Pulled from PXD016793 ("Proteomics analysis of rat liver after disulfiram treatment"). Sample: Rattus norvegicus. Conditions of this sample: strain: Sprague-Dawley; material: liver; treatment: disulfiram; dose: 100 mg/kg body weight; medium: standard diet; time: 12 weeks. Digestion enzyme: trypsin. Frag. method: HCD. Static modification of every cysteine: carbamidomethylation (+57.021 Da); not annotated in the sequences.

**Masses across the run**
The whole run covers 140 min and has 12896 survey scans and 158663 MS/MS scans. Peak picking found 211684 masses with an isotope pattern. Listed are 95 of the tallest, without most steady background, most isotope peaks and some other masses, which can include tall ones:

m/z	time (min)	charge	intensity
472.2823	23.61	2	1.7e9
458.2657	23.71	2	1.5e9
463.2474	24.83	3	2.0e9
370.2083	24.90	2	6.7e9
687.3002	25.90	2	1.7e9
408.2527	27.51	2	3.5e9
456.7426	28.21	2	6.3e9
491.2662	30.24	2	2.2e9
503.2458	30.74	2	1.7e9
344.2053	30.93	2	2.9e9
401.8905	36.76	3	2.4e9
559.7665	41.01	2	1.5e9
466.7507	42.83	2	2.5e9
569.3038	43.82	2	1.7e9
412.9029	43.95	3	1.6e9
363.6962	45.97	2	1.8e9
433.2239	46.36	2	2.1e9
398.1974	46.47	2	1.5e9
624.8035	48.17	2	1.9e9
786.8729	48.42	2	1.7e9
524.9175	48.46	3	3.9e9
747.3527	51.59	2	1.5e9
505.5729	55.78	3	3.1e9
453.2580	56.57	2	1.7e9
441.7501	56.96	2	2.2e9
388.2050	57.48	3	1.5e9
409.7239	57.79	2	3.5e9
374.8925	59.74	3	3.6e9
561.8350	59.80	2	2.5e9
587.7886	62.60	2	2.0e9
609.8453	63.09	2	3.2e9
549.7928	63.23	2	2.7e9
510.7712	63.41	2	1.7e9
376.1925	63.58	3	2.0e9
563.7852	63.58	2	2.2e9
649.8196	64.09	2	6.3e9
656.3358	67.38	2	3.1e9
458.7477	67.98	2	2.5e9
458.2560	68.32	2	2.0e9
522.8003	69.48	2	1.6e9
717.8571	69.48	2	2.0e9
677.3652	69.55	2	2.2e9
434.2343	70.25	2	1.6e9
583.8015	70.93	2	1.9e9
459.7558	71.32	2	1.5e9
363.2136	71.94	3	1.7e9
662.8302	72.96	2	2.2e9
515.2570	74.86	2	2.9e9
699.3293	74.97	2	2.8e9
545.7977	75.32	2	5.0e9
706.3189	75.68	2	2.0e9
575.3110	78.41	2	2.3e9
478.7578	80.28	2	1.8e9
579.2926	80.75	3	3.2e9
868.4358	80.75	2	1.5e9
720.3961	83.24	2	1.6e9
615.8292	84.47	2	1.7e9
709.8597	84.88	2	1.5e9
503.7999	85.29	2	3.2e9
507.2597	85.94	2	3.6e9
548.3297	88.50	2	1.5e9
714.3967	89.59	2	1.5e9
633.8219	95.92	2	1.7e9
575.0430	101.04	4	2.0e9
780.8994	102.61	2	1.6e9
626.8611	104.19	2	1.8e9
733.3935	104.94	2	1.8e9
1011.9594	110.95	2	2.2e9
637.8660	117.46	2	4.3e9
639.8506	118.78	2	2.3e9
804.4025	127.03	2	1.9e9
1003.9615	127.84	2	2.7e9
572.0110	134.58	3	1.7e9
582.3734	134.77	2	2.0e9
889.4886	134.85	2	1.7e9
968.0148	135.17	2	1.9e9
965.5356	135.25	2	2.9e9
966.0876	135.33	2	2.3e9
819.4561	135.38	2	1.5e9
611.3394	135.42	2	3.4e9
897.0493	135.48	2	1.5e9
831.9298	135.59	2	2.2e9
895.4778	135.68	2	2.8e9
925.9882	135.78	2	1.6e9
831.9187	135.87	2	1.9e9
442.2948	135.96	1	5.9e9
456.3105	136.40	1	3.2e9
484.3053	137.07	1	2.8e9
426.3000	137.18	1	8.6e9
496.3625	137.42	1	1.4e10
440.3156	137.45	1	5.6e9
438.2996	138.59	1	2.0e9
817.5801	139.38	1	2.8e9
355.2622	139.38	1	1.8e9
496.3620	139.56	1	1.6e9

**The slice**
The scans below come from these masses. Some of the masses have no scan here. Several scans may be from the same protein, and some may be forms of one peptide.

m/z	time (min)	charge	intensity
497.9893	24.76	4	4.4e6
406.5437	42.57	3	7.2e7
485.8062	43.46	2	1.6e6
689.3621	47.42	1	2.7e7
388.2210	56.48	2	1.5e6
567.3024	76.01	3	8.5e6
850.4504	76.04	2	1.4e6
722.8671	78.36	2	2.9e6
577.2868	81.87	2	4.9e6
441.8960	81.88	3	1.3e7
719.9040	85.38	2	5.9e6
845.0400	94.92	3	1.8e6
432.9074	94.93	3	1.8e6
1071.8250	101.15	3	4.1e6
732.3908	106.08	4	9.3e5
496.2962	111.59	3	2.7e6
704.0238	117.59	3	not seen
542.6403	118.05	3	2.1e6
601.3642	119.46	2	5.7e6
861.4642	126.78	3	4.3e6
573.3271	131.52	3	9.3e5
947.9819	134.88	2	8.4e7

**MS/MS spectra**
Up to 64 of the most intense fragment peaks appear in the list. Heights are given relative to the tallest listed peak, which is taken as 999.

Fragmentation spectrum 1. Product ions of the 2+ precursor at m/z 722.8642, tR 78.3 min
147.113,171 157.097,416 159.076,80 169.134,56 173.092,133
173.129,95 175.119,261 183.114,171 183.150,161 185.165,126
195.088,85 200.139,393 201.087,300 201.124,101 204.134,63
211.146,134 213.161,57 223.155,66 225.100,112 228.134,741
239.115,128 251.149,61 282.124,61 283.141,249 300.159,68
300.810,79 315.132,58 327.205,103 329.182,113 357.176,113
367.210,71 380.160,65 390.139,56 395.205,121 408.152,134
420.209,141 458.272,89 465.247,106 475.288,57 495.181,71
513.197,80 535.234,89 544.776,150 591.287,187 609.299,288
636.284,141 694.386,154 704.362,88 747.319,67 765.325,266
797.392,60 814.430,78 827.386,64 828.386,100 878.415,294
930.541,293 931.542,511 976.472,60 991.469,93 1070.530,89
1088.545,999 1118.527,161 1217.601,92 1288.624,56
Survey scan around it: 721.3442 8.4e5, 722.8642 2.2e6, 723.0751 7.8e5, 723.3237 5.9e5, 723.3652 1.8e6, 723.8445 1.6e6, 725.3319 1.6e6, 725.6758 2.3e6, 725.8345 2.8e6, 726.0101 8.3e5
First choice: GVAEPLLETDTGDK [99%]
From: Alpha-mannosidase (Man2b1, F7FG85)
Identified fragments:
y1	147.113
b2	157.097
int(TG)	159.076
int(AE-CO)	173.092
int(PL-CO)	183.150
a3	200.139
int(AE)	201.087
int(PL)	211.146
b3	228.134
a4	329.182
b4	357.176
y4	420.209
y5	535.234
y10 2+	544.776
y11 2+	609.299
y6	636.284
y7-H2O	747.319
y7	765.325
y8	878.415
y10-H2O	1070.530
y10	1088.545
y12	1288.624

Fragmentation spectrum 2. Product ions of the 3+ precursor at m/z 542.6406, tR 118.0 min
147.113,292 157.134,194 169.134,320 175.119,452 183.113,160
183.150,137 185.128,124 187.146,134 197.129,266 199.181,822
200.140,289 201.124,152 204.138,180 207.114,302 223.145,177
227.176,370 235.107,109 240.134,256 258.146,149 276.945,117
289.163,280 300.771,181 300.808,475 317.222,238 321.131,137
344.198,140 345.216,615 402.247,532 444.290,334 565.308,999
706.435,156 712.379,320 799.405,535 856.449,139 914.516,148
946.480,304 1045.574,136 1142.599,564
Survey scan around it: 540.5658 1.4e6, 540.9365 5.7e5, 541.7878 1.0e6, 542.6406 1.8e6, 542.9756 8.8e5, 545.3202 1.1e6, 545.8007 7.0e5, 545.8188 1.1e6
First choice: LLEKPVFSFYLNR [99%]
From: Napsin A aspartic peptidase (Napsa, F7FL28)
Identified fragments:
int(PV-CO)	169.134
y1	175.119
int(PV)	197.129
a2	199.181
int(FS-CO)	207.114
b2	227.176
int(FS)	235.107
int(EK-H2O)	240.134
int(EK)	258.146
y2	289.163
int(PVF)	344.198
y3	402.247
y4	565.308
y5	712.379
y6	799.405
y7	946.480
y9	1142.599

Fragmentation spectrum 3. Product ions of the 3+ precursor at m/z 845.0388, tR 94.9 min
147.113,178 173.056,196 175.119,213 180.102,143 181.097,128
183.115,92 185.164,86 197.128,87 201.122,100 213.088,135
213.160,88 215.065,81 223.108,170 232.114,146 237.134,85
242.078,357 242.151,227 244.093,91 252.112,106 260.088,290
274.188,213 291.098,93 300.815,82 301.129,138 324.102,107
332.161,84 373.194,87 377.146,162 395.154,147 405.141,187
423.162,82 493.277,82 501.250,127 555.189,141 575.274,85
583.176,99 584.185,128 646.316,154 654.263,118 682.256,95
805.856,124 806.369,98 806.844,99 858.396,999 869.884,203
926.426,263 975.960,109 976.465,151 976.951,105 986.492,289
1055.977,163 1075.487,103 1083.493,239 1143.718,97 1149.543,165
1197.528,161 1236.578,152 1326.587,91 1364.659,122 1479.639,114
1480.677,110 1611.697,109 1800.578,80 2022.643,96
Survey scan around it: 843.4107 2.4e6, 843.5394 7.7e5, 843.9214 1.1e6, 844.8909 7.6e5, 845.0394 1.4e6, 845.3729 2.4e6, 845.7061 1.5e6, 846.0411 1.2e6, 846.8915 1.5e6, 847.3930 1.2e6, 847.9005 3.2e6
First choice: N[Deamidated]GSYCVLQMDQSYKPDENEVR [98%]
From: Bifunctional purine biosynthesis protein ATIC (Atic, O35567)
Identified fragments:
b2	173.056
y1	175.119
int(VL-CO)	185.164
int(PD)	213.088
int(VL)	213.160
b3-H2O	242.078
int(LQ)	242.151
int(DQ)	244.093
b3	260.088
y2	274.188
int(YC)	324.102
b4-H2O	405.141
int(CVLQ)	501.250
a5	555.189
y9 2+	575.274
b5	583.176
y5	646.316
b6	682.256
y13 2+	805.856
y7	858.396
y14 2+	869.884
y15 2+	926.426
y16 2+	975.960
y16 2+ 13C	976.465
y8	986.492
y17 2+	1055.977
y9	1149.543
y10	1236.578
y11	1364.659

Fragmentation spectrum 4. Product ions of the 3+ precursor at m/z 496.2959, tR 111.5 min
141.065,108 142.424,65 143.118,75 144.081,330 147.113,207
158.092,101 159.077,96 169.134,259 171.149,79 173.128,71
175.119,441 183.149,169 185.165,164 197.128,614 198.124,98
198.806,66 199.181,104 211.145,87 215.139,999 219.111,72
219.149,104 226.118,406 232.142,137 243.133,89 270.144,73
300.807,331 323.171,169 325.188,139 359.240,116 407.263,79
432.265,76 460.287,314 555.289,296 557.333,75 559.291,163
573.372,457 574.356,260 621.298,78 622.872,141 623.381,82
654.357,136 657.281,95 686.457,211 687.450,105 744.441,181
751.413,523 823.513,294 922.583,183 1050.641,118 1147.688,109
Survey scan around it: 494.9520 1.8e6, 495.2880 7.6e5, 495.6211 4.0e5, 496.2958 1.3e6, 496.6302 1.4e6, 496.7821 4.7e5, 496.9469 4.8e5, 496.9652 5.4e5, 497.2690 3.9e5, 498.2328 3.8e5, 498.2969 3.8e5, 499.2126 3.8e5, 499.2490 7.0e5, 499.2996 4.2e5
First choice: ELPPQVHLLTLAR [99%]
From: Alpha-mannosidase (Man2b1, F7FG85)
Identified fragments:
y1-NH3	158.092
y1	175.119
a2	215.139
b2	243.133
int(PPQ)	323.171
int(PQV)	325.188
y3	359.240
y4	460.287
y5	573.372
y10 2+	574.356
y11 2+	622.872
y6	686.457
y7	823.513
y8	922.583
y9	1050.641
y10	1147.688

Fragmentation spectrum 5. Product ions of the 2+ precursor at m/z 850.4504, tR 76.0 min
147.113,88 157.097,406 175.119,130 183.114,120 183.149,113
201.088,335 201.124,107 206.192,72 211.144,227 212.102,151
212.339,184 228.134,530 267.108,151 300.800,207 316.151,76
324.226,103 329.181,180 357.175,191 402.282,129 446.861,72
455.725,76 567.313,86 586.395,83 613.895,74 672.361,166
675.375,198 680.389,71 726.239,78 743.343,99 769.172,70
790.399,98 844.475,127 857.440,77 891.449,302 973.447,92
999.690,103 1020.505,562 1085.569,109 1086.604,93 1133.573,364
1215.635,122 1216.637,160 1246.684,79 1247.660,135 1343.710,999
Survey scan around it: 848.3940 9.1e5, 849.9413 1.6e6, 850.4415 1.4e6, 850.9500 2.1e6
Relative to scan 1, this peptide measures about 255.17 Da heavier. Shared peaks include scan 1's b2, b3 and b4. Shifted by that mass: scan 1's y1 to 402.282 (y3 here), y4 to 675.375 (y6 here), y5 to 790.399 (y7 here), y6 to 891.449 (y8 here), y7 to 1020.505 (y9 here).
First choice: GVAEPLLETDTGDKVR [99%]
From: Alpha-mannosidase (Man2b1, F7FG85)
Identified fragments:
b2	157.097
y1	175.119
int(PL-CO)	183.149
int(AE)	201.088
int(PL)	211.144
b3	228.134
int(PLL)	324.226
a4	329.181
b4	357.175
y3	402.282
b6	567.313
y12 2+	672.361
y6	675.375
b7	680.389
y7	790.399
y8	891.449
y9	1020.505
y10	1133.573
y11	1246.684
y12	1343.710

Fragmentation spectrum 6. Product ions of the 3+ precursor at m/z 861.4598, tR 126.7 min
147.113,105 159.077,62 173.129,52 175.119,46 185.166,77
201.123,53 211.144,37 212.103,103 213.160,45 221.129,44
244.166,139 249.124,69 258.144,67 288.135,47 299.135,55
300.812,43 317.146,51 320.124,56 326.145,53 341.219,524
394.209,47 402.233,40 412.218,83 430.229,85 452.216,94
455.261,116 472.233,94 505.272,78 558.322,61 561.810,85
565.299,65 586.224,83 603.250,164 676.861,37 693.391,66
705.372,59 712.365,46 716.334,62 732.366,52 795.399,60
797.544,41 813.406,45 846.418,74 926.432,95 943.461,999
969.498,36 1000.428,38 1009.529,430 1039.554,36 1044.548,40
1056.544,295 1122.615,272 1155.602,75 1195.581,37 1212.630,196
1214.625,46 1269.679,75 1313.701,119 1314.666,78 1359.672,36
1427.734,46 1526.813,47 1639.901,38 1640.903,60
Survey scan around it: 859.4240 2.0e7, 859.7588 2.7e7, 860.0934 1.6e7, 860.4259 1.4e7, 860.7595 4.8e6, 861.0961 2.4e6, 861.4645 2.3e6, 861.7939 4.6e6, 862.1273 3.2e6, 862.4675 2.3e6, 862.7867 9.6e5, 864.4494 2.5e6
First choice: ASASLKPPAADLFTGVLPNNYNPPK [99%]
From: Alpha-mannosidase (Man2b1, F7FG85)
Identified fragments:
y1	147.113
b2	159.077
int(SL-CO)	173.129
int(VL-CO)	185.166
int(SL)	201.123
int(LP)	211.144
b3-H2O	212.103
int(VL)	213.160
int(FT-CO)	221.129
y2	244.166
int(FT)	249.124
int(TGV)	258.144
b4-H2O	299.135
b4	317.146
int(PNN)	326.145
y3	341.219
a5	402.233
b5-H2O	412.218
b5	430.229
int(PPAAD)	452.216
y4	455.261
y8 2+	472.233
b11 2+	505.272
b6	558.322
b12 2+	561.810
int(PPAADL)	565.299
int(PNNYN)	603.250
b14-H2O 2+	676.861
b15-H2O 2+	705.372
y6	732.366
y7	846.418
y8-NH3	926.432
y8	943.461
b11	1009.529
y9	1056.544
b12	1122.615
y10	1155.602
y11	1212.630
b13	1269.679
y12	1313.701
b15	1427.734
b16	1526.813
b17	1639.901
b17 13C	1640.903

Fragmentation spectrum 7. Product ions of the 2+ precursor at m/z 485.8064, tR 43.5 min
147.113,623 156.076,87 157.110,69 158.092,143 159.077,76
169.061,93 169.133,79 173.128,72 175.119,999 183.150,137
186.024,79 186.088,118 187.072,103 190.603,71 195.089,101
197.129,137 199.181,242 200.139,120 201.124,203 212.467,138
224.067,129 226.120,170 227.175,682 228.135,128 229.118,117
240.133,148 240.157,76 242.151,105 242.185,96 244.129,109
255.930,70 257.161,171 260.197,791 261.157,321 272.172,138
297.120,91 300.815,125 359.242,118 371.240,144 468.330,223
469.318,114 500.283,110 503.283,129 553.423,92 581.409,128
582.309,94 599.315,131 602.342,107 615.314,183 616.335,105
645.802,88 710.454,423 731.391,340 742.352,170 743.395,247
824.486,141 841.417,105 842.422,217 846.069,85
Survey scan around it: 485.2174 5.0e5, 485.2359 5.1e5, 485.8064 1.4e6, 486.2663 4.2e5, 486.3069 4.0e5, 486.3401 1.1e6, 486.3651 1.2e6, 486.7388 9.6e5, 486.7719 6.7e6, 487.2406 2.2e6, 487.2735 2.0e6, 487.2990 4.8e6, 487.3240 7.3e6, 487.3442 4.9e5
First choice: RVLVIENK [95%]
From: Alpha-mannosidase (Man2b1, F7FG85)
Identified fragments:
y1	147.113
y2-NH3	244.129
y2	261.157
b4	468.330
y4	503.283
b5	581.409
y5	602.342
b6	710.454
b7	824.486

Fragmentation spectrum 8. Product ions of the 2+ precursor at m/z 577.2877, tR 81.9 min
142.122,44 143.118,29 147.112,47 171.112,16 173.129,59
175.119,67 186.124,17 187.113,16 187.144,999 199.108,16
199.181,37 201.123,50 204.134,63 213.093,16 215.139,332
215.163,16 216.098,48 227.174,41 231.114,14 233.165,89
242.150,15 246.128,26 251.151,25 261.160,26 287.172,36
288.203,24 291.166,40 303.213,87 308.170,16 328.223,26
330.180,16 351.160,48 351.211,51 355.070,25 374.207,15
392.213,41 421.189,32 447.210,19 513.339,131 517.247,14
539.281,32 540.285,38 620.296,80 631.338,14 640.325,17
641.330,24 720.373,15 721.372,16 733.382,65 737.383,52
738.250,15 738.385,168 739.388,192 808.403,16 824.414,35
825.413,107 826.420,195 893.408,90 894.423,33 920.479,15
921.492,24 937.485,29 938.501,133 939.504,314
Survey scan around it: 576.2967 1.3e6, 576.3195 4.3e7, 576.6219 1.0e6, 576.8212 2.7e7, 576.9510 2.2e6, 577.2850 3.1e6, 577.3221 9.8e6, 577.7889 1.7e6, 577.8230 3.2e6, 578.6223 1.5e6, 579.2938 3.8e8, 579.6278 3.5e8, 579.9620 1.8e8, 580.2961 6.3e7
First choice: LFCLSDDKR [65%]
From: Cofilin 2, muscle (Predicted), isoform CRA_b (Cfl2, A6HBL2), if the peptide is right
Identified fragments:
y1	175.119
a2	233.165
b2	261.160
y2	303.213
b3	421.189
y7 2+	447.210
y5	620.296
y6	733.382
y7	893.408

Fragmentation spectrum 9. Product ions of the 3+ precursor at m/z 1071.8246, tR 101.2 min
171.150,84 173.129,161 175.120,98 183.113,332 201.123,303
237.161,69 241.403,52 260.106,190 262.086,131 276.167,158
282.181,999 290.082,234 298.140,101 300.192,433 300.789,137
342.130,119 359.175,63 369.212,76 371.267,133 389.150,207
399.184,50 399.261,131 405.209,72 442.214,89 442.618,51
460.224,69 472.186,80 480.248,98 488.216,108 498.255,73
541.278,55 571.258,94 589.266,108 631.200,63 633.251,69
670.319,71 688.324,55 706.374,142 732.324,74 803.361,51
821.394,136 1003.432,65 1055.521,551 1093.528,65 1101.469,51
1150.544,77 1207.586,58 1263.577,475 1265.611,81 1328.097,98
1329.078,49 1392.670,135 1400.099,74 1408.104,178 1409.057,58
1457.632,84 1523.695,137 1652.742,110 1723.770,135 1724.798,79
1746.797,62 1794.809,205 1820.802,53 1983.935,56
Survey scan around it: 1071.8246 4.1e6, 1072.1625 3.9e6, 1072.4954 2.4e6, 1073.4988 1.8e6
First choice: VTVVCEPEDYGAVAAEMQGSGNKDTSLETR [99%]
From: Bifunctional purine biosynthesis protein ATIC (Atic, O35567)
Identified fragments:
a2	173.129
y1	175.120
b2-H2O	183.113
b2	201.123
int(VC)	260.106
int(CE-CO)	262.086
y2	276.167
b3-H2O	282.181
int(CE)	290.082
b3	300.192
int(PED)	342.130
int(VVC)	359.175
a4	371.267
int(VCE)	389.150
b4	399.261
y3	405.209
int(TVVC)	460.224
int(VVCE)	488.216
b5-H2O	541.278
int(PEDYGA)	633.251
b6-H2O	670.319
b6	688.324
y6	706.374
y7	821.394
y22 2+	1150.544
y11	1207.586
y24 2+	1263.577
y25 2+	1328.097
y13	1392.670
y26 2+	1408.104
y27 2+	1457.632
y14	1523.695
y15	1652.742
y16	1723.770
y17	1794.809

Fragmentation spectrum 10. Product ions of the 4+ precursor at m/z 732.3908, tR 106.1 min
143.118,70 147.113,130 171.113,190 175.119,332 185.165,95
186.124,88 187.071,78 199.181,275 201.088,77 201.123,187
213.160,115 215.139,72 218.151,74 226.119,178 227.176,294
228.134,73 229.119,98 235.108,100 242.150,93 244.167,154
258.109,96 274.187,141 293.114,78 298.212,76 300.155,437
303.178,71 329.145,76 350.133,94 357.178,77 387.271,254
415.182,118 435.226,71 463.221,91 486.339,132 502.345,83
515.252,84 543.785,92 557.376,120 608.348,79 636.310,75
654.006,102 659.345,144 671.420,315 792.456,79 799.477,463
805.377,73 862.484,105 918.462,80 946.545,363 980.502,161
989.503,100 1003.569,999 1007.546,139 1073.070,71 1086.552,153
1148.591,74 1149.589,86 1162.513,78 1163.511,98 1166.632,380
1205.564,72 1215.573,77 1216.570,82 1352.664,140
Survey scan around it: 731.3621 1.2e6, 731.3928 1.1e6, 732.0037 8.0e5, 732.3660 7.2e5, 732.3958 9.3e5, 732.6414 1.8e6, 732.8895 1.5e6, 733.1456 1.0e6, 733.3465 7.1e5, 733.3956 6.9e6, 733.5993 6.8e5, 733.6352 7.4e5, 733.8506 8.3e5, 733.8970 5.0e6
First choice: LLAEQEVLAPQVVLAHGGSSPYHSQAPK [60%]
From: Alpha-mannosidase (Man2b1, F7FG85), if the peptide is right
Identified fragments:
y1	147.113
a2	199.181
b2	227.176
y2	244.167
b3	298.212
y19 3+	654.006
y19 2+	980.502
y12	1215.573
y12 13C	1216.570

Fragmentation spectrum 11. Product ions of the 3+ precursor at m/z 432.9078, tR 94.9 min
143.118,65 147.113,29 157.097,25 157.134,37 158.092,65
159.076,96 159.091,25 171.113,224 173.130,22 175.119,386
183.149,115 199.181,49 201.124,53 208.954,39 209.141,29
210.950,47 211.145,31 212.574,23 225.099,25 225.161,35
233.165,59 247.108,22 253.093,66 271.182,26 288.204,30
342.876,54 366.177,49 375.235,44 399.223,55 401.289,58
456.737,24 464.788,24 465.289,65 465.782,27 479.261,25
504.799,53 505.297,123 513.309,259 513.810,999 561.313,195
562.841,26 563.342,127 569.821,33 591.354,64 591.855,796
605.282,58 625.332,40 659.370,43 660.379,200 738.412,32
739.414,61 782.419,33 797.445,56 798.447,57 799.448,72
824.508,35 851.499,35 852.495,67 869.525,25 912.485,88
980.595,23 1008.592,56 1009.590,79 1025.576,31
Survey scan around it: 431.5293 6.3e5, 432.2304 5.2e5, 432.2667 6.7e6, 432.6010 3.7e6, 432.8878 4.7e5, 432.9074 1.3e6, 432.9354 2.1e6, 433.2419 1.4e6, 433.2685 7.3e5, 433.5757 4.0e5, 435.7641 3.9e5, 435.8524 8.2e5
First choice: SALLDHVWVTR [99%]
From: PPFIA binding protein 2 (Ppfibp2, A0A8I5ZVX1)
Identified fragments:
y1-NH3	158.092
b2	159.076
W immonium	159.091
y1	175.119
int(LDH)	366.177
y3	375.235
y6 2+	399.223
y7 2+	456.737
int(LLDH)	479.261
y4	561.313
y9 2+	569.821
y5	660.379
y6	797.445
y6 13C	798.447

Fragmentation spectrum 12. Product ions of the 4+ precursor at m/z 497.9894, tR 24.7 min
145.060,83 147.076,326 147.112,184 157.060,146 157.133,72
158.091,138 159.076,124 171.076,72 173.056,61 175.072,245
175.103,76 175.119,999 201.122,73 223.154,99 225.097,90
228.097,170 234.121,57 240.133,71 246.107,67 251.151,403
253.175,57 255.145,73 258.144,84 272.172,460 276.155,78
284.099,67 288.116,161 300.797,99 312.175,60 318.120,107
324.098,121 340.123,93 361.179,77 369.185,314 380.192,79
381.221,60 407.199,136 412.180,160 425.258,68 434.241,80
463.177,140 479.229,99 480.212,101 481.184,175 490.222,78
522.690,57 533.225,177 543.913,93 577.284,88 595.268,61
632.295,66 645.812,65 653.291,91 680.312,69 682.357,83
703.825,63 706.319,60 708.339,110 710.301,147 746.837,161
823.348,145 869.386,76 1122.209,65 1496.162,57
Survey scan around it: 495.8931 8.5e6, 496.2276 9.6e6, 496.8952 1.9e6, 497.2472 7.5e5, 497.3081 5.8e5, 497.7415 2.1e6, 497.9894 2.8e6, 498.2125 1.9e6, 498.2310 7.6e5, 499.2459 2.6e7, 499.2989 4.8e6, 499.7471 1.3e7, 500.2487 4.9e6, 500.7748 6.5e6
First choice: SSALHSDHAERDQEIHR via the M+1 peak [99%]
From: PPFIA binding protein 2 (Ppfibp2, A0A8I5ZVX1)
Identified fragments:
a2	147.076
b2-H2O	157.060
y1-NH3	158.091
b2	175.072
y1	175.119
b3-H2O	228.097
b3	246.107
y2	312.175
int(HSD)	340.123
int(EIH)	380.192
y3	425.258
y13 3+	543.913
y9 2+	577.284
y10 2+	645.812
y5	682.357
y12 2+	746.837

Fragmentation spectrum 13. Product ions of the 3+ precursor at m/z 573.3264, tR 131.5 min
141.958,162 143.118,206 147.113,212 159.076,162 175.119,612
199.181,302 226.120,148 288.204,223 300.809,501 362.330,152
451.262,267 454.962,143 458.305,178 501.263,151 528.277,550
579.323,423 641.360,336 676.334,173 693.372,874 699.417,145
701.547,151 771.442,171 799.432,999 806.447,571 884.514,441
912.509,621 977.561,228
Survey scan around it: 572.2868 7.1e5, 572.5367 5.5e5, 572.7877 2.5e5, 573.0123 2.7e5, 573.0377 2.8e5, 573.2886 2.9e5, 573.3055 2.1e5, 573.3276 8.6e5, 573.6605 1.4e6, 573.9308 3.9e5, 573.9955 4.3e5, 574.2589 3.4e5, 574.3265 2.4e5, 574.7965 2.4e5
First choice: RIEELTGLLNQYLR [99%]
From: PPFIA binding protein 2 (Ppfibp2, A0A8I5ZVX1)
Identified fragments:
int(TG)	159.076
y1	175.119
y2	288.204
y3	451.262
b4	528.277
y4	579.323
b5	641.360
y5-NH3	676.334
y5	693.372
b7	799.432
y6	806.447
a8	884.514
b8	912.509

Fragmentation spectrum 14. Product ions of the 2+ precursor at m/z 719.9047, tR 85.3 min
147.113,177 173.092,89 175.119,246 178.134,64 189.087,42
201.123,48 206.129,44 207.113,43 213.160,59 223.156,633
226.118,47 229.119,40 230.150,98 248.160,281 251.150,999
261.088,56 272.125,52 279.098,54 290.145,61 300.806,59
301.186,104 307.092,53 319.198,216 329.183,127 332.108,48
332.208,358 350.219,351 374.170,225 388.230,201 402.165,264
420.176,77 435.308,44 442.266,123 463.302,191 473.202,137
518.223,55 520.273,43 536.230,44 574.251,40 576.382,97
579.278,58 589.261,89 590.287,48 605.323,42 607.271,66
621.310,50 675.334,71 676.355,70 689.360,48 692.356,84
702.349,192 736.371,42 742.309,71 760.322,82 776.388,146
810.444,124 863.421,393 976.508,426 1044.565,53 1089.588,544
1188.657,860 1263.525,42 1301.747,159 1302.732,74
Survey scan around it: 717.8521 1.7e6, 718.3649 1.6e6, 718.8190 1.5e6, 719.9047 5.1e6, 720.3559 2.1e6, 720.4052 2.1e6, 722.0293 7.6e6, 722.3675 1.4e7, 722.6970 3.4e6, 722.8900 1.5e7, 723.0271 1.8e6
First choice: HLVILSSVSDAAAR [99%]
From: Alpha-mannosidase (Man2b1, F7FG85)
Identified fragments:
y1	175.119
int(LS)	201.123
int(LV)	213.160
a2	223.156
b2	251.150
b3-H2O	332.208
b3	350.219
y4	388.230
a4	435.308
b4	463.302
b5	576.382
y6	590.287
y7	689.360
y8	776.388
y9	863.421
y10	976.508
y11	1089.588
y12	1188.657
y13	1301.747

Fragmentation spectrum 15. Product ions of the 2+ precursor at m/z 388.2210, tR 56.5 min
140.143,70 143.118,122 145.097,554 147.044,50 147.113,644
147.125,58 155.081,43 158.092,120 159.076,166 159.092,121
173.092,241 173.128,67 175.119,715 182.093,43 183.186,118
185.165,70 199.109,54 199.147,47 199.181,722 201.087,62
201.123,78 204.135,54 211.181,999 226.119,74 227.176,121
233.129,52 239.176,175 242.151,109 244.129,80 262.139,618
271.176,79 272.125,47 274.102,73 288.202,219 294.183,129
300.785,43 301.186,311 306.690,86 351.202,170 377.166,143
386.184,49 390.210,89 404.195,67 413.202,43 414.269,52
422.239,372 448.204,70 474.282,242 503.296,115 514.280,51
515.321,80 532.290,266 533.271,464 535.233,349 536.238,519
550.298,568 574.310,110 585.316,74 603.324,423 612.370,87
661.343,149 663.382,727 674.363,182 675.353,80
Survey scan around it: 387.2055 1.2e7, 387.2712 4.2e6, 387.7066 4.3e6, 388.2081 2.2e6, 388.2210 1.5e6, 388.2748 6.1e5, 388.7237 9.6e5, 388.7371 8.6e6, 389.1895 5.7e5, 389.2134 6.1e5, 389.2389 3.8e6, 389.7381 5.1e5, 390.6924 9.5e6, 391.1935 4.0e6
First choice: YPTLPGK [90%]
From: PPFIA binding protein 2 (Ppfibp2, A0A8I5ZVX1)
Identified fragments:
y1	147.113
y2	204.135
a2	233.129
y3	301.186
y6 2+	306.690
y4	414.269
y5	515.321
y6	612.370

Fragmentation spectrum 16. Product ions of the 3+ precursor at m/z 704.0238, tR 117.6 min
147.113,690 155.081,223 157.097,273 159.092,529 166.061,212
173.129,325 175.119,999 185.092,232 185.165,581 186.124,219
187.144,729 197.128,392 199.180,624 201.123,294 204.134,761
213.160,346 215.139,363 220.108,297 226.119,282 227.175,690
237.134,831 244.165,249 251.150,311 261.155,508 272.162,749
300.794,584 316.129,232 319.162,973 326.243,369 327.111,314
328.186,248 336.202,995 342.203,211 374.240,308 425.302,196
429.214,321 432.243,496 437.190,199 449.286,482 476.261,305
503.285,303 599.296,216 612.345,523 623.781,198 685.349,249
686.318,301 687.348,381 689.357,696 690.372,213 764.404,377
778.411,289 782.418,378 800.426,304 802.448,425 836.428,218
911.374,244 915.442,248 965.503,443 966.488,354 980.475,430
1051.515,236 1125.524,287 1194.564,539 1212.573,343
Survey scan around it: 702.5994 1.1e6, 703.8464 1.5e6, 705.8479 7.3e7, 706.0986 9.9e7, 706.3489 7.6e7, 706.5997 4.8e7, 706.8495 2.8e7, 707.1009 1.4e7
First choice: VHVLYSTPSCYLWELNK via the M+1 peak [99%]
From: Alpha-mannosidase (Man2b1, F7FG85)
Identified fragments:
y1	147.113
W immonium	159.092
b2	237.134
y2	261.155
b3	336.202
y3	374.240
int(LWE)	429.214
b4	449.286
y4	503.285
b5	612.345
y5	689.357
b7-H2O	782.418
b7	800.426
y6	802.448
y7	965.503
b9-H2O	966.488
y8	1125.524
y9-H2O	1194.564
y9	1212.573

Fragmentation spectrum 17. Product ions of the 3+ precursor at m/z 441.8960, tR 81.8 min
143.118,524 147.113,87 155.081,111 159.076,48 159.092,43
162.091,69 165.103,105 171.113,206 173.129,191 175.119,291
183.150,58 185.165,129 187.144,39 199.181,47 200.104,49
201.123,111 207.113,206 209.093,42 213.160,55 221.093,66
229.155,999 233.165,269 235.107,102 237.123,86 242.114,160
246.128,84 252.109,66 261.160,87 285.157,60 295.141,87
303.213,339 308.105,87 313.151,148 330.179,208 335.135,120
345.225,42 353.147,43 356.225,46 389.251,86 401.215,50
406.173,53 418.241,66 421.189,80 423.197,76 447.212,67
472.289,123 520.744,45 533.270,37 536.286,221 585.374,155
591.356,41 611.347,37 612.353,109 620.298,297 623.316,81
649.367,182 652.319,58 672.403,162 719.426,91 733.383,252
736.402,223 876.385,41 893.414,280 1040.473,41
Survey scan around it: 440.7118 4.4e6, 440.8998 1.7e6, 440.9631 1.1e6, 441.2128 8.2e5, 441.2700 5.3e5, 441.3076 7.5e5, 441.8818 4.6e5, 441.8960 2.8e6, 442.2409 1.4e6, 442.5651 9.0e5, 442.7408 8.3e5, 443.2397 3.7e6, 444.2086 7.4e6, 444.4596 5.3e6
First choice: AVLFCLSDDKR [99%]
From: Cofilin 2, muscle (Predicted), isoform CRA_b (Cfl2, A6HBL2)
Identified fragments:
a2	143.118
b2	171.113
y1	175.119
y2	303.213
y3-NH3	401.215
y3	418.241
int(LFC)	421.189
y7 2+	447.212
y8 2+	520.744
y4	533.270
y5	620.298
y6	733.383
y7-NH3	876.385
y7	893.414
y8	1040.473

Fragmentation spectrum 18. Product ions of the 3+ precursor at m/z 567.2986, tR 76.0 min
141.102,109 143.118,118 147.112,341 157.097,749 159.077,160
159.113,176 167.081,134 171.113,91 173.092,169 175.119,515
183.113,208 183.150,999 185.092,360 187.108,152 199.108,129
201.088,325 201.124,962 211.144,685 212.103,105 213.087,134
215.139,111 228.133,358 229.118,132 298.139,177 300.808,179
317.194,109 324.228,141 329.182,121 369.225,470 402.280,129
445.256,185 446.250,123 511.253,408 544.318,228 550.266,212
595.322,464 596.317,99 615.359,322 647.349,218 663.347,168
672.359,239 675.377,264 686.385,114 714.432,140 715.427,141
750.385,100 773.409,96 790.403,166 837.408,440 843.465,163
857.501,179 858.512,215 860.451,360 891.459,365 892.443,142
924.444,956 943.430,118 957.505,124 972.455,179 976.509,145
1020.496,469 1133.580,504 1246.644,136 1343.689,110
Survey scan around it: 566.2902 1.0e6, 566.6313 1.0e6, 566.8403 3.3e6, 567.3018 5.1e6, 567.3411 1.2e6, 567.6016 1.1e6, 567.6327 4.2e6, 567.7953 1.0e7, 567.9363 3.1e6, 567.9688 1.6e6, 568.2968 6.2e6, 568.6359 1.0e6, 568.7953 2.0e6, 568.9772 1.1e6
Same neutral mass as scan 5, at another charge and at about the same time. The peaks in common include that scan's y1, y3, y6, y7, y8, y9, y10 and y12 2+.
First choice: GVAEPLLETDTGDKVR [99%]
From: Alpha-mannosidase (Man2b1, F7FG85)
Identified fragments:
b2	157.097
y1	175.119
b3	228.133
int(AEP)	298.139
int(PLL)	324.228
y6-H2O 2+	329.182
y3	402.280
y12-H2O 2+	663.347
y12 2+	672.359
y6	675.377
y7	790.403
y8	891.459
y9	1020.496
y10	1133.580
y11	1246.644

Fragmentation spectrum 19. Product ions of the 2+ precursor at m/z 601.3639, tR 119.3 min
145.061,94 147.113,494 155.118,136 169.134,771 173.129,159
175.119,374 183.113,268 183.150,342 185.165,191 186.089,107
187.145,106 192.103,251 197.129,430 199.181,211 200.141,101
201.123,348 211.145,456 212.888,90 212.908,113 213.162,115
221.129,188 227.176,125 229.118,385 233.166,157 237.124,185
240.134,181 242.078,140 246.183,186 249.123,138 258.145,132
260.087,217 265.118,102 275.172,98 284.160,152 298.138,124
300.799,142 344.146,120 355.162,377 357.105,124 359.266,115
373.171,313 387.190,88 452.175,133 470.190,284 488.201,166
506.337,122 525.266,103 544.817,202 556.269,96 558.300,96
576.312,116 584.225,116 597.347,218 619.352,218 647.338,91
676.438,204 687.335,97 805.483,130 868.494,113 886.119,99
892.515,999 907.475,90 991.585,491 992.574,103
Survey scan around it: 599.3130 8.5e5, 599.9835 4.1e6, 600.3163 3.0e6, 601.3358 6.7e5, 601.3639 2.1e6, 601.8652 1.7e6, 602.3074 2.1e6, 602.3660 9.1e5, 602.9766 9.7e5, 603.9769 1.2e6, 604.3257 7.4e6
First choice: LPVSEGIFLVK [99%]
From: Alpha-mannosidase (Man2b1, F7FG85)
Identified fragments:
y1	147.113
a2	183.150
b2	211.145
y2	246.183
int(PVS)	284.160
y3	359.266
int(VSEG)	373.171
int(SEGI)	387.190
y4	506.337
y10 2+	544.817
y6	676.438
y7	805.483
y8	892.515
y9	991.585

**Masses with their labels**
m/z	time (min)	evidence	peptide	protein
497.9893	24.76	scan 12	SSALHSDHAERDQEIHR via the M+1 peak	Ppfibp2
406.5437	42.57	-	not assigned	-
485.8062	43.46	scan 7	RVLVIENK	Man2b1
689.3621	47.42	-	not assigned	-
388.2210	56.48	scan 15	YPTLPGK	Ppfibp2
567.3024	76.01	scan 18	GVAEPLLETDTGDKVR	Man2b1
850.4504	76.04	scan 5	GVAEPLLETDTGDKVR	Man2b1
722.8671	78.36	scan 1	GVAEPLLETDTGDK	Man2b1
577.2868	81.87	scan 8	LFCLSDDKR (uncertain)	Cfl2, if the peptide is right
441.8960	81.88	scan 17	AVLFCLSDDKR	Cfl2
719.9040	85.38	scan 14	HLVILSSVSDAAAR	Man2b1
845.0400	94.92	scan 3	N[Deamidated]GSYCVLQMDQSYKPDENEVR	Atic
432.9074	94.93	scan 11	SALLDHVWVTR	Ppfibp2
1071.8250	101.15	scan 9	VTVVCEPEDYGAVAAEMQGSGNKDTSLETR	Atic
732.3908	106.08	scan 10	LLAEQEVLAPQVVLAHGGSSPYHSQAPK (uncertain)	Man2b1, if the peptide is right
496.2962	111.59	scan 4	ELPPQVHLLTLAR	Man2b1
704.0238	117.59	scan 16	VHVLYSTPSCYLWELNK via the M+1 peak	Man2b1
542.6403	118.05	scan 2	LLEKPVFSFYLNR	Napsa
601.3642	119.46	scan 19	LPVSEGIFLVK	Man2b1
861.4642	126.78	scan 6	ASASLKPPAADLFTGVLPNNYNPPK	Man2b1
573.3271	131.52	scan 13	RIEELTGLLNQYLR	Ppfibp2
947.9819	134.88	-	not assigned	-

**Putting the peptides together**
- Scans 1, 4, 5, 6, 7, 14, 16, 18 and 19: 8 peptides of Alpha-mannosidase (Man2b1, F7FG85). These scans cover residues 252-276, 360-376, 539-549, 614-621, 835-850, 853-866 and 905-917 of its 1020 residues. Scan 10 may belong here too.
- Scans 3 and 9: 2 peptides of Bifunctional purine biosynthesis protein ATIC (Atic, O35567). These scans cover residues 142-171 and 359-379 of its 592 residues.
- Scans 11, 12, 13 and 15: 4 peptides of PPFIA binding protein 2 (Ppfibp2, A0A8I5ZVX1). These scans cover residues 325-341, 359-372, 482-488 and 699-709 of its 981 residues.